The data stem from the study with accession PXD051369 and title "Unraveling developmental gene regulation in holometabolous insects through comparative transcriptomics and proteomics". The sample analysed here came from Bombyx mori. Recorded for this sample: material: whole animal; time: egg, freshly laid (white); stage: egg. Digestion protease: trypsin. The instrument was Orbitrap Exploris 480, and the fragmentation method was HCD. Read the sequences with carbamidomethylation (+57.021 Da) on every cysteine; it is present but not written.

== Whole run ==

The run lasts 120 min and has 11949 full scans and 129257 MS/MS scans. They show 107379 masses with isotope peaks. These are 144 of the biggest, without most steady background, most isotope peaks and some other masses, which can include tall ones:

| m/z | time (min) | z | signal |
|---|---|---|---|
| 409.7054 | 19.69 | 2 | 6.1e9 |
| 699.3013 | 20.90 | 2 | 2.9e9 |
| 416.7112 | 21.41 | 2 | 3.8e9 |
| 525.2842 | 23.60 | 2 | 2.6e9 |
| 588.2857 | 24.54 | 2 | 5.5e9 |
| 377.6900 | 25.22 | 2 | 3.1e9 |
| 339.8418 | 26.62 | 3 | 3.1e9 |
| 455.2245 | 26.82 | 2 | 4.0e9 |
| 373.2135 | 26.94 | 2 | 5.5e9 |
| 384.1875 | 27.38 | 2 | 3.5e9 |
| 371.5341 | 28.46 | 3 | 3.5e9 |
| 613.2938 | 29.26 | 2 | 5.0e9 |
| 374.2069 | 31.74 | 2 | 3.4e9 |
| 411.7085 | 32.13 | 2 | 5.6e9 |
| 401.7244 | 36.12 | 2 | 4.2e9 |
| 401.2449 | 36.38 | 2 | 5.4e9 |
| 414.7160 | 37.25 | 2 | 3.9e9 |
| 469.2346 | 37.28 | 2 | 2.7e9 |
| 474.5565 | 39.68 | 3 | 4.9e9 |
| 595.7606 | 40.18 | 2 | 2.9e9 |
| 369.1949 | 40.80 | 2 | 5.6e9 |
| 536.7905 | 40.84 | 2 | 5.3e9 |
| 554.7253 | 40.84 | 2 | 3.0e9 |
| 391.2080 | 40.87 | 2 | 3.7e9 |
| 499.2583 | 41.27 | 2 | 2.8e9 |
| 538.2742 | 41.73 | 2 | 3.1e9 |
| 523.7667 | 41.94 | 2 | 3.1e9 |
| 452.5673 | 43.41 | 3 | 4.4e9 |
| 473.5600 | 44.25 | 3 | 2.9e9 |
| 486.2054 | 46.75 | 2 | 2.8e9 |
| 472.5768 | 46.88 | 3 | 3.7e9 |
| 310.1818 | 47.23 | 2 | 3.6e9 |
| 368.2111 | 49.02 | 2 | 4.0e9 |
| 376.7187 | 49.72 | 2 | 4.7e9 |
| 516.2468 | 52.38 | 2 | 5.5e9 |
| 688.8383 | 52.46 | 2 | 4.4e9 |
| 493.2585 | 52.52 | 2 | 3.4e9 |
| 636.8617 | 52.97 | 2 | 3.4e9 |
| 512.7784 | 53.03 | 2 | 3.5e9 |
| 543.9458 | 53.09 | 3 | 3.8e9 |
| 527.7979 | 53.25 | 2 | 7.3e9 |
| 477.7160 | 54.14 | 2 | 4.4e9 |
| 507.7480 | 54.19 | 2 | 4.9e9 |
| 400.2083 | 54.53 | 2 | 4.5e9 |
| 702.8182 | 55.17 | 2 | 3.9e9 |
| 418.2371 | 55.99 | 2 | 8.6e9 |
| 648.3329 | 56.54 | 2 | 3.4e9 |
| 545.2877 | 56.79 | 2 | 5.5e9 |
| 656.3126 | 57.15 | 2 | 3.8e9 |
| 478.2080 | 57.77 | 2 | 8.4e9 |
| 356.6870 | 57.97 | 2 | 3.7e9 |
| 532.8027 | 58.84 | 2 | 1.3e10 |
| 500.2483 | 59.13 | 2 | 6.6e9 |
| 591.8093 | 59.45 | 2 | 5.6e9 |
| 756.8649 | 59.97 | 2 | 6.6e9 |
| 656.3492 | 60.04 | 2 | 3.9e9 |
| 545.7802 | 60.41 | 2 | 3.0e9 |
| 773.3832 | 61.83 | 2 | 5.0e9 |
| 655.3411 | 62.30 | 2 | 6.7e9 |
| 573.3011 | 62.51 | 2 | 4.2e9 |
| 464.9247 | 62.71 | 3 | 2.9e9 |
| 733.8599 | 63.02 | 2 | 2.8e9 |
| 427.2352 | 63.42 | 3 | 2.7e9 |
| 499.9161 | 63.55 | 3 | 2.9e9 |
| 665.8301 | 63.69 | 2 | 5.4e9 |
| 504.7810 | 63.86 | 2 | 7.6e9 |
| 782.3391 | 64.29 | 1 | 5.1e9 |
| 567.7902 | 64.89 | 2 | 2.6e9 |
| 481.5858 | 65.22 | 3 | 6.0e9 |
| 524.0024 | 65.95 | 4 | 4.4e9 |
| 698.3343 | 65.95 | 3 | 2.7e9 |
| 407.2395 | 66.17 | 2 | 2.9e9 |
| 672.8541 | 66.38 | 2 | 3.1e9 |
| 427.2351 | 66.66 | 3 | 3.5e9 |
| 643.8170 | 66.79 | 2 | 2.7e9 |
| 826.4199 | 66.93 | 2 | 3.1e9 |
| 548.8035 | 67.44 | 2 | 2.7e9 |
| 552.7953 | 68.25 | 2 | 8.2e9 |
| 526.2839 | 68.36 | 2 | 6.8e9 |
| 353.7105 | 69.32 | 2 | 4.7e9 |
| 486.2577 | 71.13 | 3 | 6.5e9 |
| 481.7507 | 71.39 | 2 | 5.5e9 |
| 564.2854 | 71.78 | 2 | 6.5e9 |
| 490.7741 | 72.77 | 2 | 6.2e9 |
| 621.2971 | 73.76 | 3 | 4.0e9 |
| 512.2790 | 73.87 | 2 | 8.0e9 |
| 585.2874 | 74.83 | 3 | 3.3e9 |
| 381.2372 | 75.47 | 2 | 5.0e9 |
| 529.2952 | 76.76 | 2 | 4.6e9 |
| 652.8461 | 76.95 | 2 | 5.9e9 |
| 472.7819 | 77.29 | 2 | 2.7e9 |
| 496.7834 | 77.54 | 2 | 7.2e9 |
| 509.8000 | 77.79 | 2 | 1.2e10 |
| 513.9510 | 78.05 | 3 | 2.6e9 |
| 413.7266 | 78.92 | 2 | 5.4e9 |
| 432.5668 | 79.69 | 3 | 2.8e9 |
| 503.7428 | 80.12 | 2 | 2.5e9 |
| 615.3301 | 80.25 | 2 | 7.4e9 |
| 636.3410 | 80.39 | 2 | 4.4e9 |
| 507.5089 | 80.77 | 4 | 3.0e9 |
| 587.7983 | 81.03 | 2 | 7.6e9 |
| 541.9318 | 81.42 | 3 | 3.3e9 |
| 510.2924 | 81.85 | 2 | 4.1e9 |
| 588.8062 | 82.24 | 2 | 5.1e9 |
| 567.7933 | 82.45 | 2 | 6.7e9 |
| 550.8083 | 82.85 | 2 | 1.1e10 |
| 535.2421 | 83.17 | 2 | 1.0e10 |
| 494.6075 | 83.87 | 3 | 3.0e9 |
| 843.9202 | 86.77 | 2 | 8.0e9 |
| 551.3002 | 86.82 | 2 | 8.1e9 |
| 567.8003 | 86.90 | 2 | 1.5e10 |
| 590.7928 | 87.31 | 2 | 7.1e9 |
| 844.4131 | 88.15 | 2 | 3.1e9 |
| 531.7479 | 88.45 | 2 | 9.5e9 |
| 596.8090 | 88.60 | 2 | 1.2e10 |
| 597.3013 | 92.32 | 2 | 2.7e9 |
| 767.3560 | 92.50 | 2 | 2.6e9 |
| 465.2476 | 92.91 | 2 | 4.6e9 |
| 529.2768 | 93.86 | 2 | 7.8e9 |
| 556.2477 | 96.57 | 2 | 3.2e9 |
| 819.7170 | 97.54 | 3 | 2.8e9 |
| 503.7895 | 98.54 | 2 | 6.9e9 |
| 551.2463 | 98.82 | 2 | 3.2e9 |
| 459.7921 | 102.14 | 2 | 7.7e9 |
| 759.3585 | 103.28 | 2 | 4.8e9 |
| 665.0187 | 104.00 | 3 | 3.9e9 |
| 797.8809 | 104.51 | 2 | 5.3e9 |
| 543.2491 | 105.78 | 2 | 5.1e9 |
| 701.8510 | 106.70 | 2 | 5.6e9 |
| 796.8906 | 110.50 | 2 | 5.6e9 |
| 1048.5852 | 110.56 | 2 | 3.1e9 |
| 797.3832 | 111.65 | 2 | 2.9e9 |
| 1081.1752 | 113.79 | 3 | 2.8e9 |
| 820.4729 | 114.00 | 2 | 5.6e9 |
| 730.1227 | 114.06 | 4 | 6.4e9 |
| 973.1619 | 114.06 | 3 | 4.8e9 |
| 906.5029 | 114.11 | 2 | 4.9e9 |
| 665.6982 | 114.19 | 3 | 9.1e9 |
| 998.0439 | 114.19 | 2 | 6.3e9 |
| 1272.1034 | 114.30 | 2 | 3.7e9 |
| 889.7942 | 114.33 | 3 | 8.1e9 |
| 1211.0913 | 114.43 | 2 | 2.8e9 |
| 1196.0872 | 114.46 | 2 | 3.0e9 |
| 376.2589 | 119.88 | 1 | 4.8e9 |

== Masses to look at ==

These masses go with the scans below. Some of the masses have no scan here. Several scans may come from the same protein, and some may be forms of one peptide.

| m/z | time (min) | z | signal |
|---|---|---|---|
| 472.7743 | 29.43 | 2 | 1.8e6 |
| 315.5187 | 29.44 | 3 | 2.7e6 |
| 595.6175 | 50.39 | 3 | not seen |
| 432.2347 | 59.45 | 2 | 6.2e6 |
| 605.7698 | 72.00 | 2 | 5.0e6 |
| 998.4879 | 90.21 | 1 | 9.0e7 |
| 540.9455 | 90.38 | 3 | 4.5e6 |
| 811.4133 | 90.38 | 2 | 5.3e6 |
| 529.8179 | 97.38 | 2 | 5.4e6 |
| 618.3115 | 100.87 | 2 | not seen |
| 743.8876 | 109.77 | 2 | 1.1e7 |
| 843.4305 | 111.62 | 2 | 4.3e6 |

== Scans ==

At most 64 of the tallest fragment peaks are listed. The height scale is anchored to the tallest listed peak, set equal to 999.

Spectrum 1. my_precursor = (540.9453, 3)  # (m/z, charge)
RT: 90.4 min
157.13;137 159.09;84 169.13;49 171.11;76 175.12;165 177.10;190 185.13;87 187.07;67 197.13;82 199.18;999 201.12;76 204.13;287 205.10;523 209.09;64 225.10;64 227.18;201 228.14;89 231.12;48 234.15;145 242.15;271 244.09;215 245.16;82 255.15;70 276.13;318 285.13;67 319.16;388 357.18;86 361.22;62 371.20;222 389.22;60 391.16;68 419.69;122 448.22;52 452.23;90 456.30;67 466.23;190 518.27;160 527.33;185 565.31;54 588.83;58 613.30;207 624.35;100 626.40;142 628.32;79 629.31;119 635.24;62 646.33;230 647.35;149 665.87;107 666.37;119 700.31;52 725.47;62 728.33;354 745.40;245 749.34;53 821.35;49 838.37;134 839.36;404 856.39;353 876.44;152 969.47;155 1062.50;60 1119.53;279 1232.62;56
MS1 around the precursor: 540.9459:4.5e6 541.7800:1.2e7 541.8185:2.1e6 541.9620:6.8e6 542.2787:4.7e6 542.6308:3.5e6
Proposed peptide: FGALLGGEMVQFHSK
Reliability: 99%
Source protein: Dynein heavy chain, cytoplasmic (A0A8R2M4E9)
Annotation:
  205.10 b2
  276.13 b3
  1119.53 y10
  242.15 internal-GAL
  646.33 y5
  371.20 y3
  244.09 internal-GGE
  177.10 a2
  518.27 y4
  876.44 b9
  234.15 y2
  629.31 y5-NH3
  228.14 internal-LGG
  357.18 internal-LGGE
  628.32 y5-H2O
  361.22 a4
  389.22 b4
  1062.50 y9
  1232.62 y11

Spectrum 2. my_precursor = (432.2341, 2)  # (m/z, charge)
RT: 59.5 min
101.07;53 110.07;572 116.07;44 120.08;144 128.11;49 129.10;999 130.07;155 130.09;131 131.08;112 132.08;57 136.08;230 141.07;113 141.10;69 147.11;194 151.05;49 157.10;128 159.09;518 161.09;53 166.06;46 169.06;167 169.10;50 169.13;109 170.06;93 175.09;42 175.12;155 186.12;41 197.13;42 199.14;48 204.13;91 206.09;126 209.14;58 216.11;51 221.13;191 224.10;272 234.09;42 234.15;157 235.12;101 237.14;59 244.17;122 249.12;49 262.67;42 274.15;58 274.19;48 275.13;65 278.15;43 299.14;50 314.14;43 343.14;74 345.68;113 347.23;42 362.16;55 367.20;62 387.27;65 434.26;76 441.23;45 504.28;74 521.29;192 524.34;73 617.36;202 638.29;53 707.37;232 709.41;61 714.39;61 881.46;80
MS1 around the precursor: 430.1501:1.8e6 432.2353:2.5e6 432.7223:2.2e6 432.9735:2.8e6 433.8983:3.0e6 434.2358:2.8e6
Proposed peptide: GVWSSLSK
Reliability: 98%
Source protein: Dynein heavy chain, cytoplasmic (A0A8R2M4E9)
Annotation:
  129.10 a2
  159.09 W immonium
  707.37 y6
  147.11 y1
  521.29 y5
  234.15 y2
  130.09 y1-NH3
  157.10 b2
  345.68 y6-NH3++
  434.26 y4
  347.23 y3

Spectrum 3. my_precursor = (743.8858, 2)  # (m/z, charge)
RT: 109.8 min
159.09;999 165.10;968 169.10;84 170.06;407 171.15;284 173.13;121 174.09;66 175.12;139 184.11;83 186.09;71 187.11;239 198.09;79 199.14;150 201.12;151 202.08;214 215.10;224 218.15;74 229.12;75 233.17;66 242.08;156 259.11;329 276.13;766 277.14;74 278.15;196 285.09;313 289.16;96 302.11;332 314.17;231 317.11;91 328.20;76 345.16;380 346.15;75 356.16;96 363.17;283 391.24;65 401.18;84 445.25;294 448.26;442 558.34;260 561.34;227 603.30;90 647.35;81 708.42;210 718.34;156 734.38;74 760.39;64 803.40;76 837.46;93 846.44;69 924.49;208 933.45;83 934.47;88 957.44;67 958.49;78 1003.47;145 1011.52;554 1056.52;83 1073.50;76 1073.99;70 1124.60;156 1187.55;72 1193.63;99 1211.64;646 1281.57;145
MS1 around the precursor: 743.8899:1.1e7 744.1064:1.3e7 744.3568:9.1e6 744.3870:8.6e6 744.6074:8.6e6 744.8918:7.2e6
Proposed peptide: FQSISSEFLGLMK
Reliability: 99%
Source protein: Dynein heavy chain, cytoplasmic (A0A8R2M4E9)
Annotation:
  276.13 b2
  1211.64 y11
  1011.52 y9
  448.26 y4
  345.16 b3-H2O
  259.11 b2-NH3
  363.17 b3
  561.34 y5
  708.42 y6
  924.49 y8
  278.15 y2
  1124.60 y10
  1193.63 y11-H2O
  837.46 y7
  391.24 y3

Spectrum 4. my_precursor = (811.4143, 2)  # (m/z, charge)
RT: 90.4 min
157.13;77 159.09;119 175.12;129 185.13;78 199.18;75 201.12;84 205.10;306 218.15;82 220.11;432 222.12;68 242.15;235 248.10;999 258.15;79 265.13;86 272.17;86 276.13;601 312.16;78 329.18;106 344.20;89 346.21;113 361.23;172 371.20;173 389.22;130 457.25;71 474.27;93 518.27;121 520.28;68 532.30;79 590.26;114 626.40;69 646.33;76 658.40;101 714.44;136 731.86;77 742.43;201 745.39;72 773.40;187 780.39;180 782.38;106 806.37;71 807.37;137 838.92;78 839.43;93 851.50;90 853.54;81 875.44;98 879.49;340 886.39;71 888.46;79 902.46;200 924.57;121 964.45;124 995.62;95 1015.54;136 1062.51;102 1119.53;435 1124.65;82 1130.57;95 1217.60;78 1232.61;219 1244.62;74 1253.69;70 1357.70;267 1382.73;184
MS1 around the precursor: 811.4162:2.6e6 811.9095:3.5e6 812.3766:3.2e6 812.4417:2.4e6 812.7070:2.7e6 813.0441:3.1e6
Proposed peptide: FGALLGGEMVQFHSK picked at isotope +1
Reliability: 99%
Source protein: Dynein heavy chain, cytoplasmic (A0A8R2M4E9)
Annotation:
  276.13 b3
  1119.53 y10
  205.10 b2
  242.15 internal-GAL
  1232.61 y11
  371.20 y3
  389.22 b4
  518.27 y4
  1062.51 y9
  646.33 y5
  745.39 b8

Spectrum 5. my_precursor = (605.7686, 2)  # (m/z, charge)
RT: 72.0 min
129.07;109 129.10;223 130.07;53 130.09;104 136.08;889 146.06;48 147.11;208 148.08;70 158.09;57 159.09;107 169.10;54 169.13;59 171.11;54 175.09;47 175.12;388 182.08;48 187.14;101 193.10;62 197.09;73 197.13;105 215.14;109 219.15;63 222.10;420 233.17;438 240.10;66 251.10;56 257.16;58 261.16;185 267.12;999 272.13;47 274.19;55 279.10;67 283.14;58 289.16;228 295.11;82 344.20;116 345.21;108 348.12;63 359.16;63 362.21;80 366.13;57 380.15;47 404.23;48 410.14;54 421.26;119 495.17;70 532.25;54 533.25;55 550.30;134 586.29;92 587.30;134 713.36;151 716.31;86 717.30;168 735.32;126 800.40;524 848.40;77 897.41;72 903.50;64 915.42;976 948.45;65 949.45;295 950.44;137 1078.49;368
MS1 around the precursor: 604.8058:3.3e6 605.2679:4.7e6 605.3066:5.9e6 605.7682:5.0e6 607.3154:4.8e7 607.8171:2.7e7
Proposed peptide: MYDSYEFVR picked at isotope +1
Reliability: 99%
Source protein: Dynein heavy chain, cytoplasmic (A0A8R2M4E9)
Annotation:
  267.12 a2
  915.42 y7
  136.08 Y immonium
  800.40 y6
  175.12 y1
  1078.49 y8
  713.36 y5
  550.30 y4
  421.26 y3
  295.11 b2
  897.41 y7-H2O
  495.17 internal-DSYE
  279.10 internal-YD
  348.12 internal-YDS-H2O
  257.16 y2-NH3
  158.09 y1-NH3
  366.13 internal-YDS
  251.10 internal-SY
  274.19 y2
  410.14 b3
  404.23 y3-NH3
  380.15 internal-SYE

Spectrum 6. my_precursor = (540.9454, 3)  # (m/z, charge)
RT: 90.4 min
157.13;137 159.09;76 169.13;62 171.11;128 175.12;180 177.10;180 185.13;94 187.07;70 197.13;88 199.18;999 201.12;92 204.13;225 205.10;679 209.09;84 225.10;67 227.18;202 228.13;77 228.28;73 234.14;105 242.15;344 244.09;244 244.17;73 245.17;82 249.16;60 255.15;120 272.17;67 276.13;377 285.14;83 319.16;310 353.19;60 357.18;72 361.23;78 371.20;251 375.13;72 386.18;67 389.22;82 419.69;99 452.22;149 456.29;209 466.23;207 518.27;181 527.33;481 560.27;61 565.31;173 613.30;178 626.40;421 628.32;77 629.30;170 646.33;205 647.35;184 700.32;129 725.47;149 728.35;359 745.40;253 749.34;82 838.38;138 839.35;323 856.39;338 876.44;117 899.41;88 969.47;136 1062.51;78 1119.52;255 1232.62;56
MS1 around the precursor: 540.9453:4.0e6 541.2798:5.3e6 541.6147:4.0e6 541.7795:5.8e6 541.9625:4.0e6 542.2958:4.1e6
The same precursor as scan 1 and at about the same time. The peaks in common include scan 1's b9, y2, y3, y4, y5, y9, y10 and y11.
Proposed peptide: FGALLGGEMVQFHSK
Reliability: 99%
Source protein: Dynein heavy chain, cytoplasmic (A0A8R2M4E9)
Annotation:
  205.10 b2
  276.13 b3
  242.15 internal-GAL
  1119.52 y10
  371.20 y3
  244.09 internal-GGE
  646.33 y5
  518.27 y4
  177.10 a2
  629.30 y5-NH3
  876.44 b9
  234.14 y2
  389.22 b4
  361.23 a4
  1062.51 y9
  628.32 y5-H2O
  228.13 internal-LGG
  357.18 internal-LGGE
  375.13 internal-GGEM
  560.27 y10++
  353.19 y3-H2O
  1232.62 y11

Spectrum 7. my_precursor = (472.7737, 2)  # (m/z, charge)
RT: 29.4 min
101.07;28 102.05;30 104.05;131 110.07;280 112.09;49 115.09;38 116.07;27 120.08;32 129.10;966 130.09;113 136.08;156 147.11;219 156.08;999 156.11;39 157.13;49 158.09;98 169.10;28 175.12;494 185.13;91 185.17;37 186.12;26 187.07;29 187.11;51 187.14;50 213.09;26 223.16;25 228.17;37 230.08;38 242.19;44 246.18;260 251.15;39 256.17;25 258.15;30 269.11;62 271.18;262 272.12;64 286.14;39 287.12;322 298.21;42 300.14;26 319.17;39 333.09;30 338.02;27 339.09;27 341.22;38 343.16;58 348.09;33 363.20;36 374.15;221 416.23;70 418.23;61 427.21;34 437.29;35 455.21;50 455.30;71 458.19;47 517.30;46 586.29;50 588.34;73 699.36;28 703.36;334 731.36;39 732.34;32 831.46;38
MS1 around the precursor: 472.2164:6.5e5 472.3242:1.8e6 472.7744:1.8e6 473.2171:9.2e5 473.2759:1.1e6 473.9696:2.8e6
Proposed peptide: LKDAVGDVK
Reliability: 99%
Source protein: Dynein heavy chain, cytoplasmic (A0A8R2M4E9)
Annotation:
  129.10 y1-H2O
  703.36 y7
  246.18 y2
  147.11 y1
  130.09 y1-NH3
  588.34 y6
  416.23 y8++
  418.23 y4
  517.30 y5
  242.19 b2
  831.46 y8
  228.17 y2-H2O
  699.36 b7

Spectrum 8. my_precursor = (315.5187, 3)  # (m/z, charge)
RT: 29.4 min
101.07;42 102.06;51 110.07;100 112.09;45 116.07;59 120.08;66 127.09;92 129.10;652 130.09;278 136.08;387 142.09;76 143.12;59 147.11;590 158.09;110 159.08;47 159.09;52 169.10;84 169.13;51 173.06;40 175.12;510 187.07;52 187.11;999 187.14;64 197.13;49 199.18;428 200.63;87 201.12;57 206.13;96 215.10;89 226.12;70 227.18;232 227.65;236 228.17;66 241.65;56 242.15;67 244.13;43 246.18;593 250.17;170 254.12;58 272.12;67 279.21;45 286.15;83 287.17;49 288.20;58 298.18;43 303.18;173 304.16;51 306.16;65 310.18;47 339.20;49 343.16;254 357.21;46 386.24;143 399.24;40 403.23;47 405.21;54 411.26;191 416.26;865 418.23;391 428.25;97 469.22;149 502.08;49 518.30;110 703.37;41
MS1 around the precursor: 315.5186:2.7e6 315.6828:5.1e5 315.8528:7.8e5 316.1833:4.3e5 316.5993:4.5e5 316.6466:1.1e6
The same neutral mass as scan 7, at another charge and at about the same time. Recurring here: that scan's y1, y2, y4 and y7.
Proposed peptide: LKDAVGDVK
Reliability: 99%
Source protein: Dynein heavy chain, cytoplasmic (A0A8R2M4E9)
Annotation:
  129.10 y1-H2O
  246.18 y2
  147.11 y1
  418.23 y4
  130.09 y1-NH3
  343.16 internal-DAVG
  428.25 b4
  272.12 internal-VGD
  228.17 y2-H2O
  339.20 b3-H2O
  357.21 b3
  703.37 y7

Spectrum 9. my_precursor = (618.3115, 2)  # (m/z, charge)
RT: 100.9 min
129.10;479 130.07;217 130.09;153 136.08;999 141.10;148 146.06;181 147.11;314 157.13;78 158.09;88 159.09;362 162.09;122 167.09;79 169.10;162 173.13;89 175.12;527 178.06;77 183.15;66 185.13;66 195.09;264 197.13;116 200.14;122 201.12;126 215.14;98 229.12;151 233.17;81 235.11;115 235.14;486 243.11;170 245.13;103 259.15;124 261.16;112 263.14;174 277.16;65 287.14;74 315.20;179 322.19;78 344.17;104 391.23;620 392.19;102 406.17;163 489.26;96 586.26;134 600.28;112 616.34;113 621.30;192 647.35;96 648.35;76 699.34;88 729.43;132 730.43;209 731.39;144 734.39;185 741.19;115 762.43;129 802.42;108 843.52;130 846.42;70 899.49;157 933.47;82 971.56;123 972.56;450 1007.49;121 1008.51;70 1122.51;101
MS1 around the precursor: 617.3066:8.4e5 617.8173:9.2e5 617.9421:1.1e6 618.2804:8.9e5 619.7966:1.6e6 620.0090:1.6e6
Proposed peptide: IN(deam)SWLSMVER
Reliability: 99%
Source protein: Dynein heavy chain, cytoplasmic (A0A8R2M4E9)
Annotation:
  175.12 y1
  159.09 W immonium
  621.30 y5
  734.39 y6
  229.12 b2
  201.12 a2
  1007.49 y8
  1122.51 y9
  158.09 y1-NH3

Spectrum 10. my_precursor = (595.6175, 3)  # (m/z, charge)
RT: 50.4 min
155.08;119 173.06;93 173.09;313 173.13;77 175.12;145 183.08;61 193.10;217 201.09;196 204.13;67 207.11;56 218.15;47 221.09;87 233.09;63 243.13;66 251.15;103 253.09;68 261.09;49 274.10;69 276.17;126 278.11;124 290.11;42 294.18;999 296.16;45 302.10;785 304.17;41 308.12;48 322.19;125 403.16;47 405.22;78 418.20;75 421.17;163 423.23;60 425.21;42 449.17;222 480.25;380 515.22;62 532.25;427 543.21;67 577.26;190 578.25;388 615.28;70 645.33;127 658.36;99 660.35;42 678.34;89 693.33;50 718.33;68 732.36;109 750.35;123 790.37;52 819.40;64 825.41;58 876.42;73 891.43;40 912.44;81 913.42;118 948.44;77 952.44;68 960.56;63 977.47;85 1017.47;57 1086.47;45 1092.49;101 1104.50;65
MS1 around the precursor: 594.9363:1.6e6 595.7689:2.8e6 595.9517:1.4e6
Proposed peptide: EALELHDTGSSINNER
Reliability: 99%
Source protein: Dynein heavy chain, cytoplasmic (A0A8R2M4E9)
Annotation:
  532.25 y4
  173.09 a2
  201.09 b2
  175.12 y1
  645.33 y5
  732.36 y6
  1092.49 y10
  977.47 y9
  948.44 b9-H2O
  418.20 y3
  876.42 y8
  615.28 y11++
  274.10 internal-DTG
  819.40 y7
  515.22 y4-NH3
  183.08 b2-H2O
  790.37 b7-H2O
  296.16 b3-H2O
  425.21 b4-H2O
  304.17 y2
  891.43 b8-H2O

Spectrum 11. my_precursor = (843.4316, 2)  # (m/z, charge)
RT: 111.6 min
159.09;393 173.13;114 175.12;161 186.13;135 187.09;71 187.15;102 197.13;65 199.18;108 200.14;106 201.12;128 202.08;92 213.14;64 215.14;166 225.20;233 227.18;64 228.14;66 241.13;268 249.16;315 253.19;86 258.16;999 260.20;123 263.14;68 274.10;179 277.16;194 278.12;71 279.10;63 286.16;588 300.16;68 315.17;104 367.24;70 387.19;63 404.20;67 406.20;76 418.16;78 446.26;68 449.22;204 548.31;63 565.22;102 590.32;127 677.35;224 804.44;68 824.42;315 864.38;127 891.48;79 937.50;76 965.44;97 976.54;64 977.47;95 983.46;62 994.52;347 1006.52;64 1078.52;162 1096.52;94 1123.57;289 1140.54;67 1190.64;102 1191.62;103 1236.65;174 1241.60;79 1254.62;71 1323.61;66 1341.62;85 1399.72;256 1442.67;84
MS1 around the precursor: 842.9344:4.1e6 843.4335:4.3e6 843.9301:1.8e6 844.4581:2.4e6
Proposed peptide: WVYLEGIFSGSADIK picked at isotope +1
Reliability: 99%
Source protein: Dynein heavy chain, cytoplasmic (A0A8R2M4E9)
Annotation:
  258.16 a2
  286.16 b2
  159.09 W immonium
  994.52 y10
  824.42 y8
  249.16 internal-YL-CO
  1123.57 y11
  1399.72 y13
  677.35 y7
  449.22 b3
  277.16 internal-YL
  274.10 internal-SAD
  1236.65 y12
  590.32 y6
  260.20 y2
  406.20 internal-YLE
  937.50 y9
  446.26 y4
  263.14 internal-VY
  404.20 y8-NH3++

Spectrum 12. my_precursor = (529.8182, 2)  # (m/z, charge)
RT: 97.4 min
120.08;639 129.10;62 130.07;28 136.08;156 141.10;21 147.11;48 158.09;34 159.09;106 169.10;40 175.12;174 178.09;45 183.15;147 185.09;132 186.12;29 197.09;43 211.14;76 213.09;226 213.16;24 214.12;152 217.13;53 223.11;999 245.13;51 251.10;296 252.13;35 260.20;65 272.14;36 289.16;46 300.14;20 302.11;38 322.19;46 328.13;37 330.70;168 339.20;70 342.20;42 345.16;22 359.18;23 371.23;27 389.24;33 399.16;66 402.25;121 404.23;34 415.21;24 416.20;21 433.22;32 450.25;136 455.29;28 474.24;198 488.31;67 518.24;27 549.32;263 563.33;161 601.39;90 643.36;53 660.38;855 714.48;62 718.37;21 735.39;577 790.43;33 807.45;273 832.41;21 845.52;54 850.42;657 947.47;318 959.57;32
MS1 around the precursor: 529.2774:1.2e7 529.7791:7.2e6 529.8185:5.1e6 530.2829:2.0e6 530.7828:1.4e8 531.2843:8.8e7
Proposed peptide: VNMLIVELK
Reliability: 90%
Source protein: Dynein heavy chain, cytoplasmic (A0A8R2M4E9)
Annotation:
  214.12 b2
  601.39 y5
  488.31 y4
  260.20 y2
  129.10 y1-H2O
  714.48 y6
  845.52 y7
  147.11 y1
  197.09 b2-NH3
  328.13 b3-NH3
  389.24 y3
  186.12 a2
  371.23 y3-H2O
  345.16 b3
Looks chimeric with: IPDWFLNR [z=2] - y1 175.12, b2 211.14, y2 289.16, y3 402.25, y4 549.32, y5 735.39, y6 850.42, y7 947.47

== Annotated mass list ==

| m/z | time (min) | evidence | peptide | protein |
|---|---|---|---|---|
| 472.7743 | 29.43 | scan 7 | LKDAVGDVK | Dynein heavy chain, cytoplasmic (A0A8R2M4E9) |
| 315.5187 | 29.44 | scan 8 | LKDAVGDVK | Dynein heavy chain, cytoplasmic (A0A8R2M4E9) |
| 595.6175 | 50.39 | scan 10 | EALELHDTGSSINNER | Dynein heavy chain, cytoplasmic (A0A8R2M4E9) |
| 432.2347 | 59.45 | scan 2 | GVWSSLSK | Dynein heavy chain, cytoplasmic (A0A8R2M4E9) |
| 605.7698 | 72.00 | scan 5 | MYDSYEFVR picked at isotope +1 | Dynein heavy chain, cytoplasmic (A0A8R2M4E9) |
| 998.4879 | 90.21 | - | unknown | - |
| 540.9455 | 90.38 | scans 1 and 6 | FGALLGGEMVQFHSK | Dynein heavy chain, cytoplasmic (A0A8R2M4E9) |
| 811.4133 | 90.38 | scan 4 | FGALLGGEMVQFHSK picked at isotope +1 | Dynein heavy chain, cytoplasmic (A0A8R2M4E9) |
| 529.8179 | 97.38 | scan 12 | VNMLIVELK | Dynein heavy chain, cytoplasmic (A0A8R2M4E9) |
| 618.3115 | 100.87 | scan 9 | IN(deam)SWLSMVER | Dynein heavy chain, cytoplasmic (A0A8R2M4E9) |
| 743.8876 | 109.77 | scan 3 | FQSISSEFLGLMK | Dynein heavy chain, cytoplasmic (A0A8R2M4E9) |
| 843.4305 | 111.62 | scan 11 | WVYLEGIFSGSADIK picked at isotope +1 | Dynein heavy chain, cytoplasmic (A0A8R2M4E9) |

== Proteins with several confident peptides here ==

- Scans 1, 2, 3, 4, 5, 6, 7, 8, 9, 10, 11 and 12: 9 peptides of Dynein heavy chain, cytoplasmic (A0A8R2M4E9). These scans cover residues 1132-1146, 1303-1318, 1331-1338, 1379-1387, 1396-1404, 1544-1558, 1568-1580, 1698-1707 and 1717-1725 of its 4673 residues.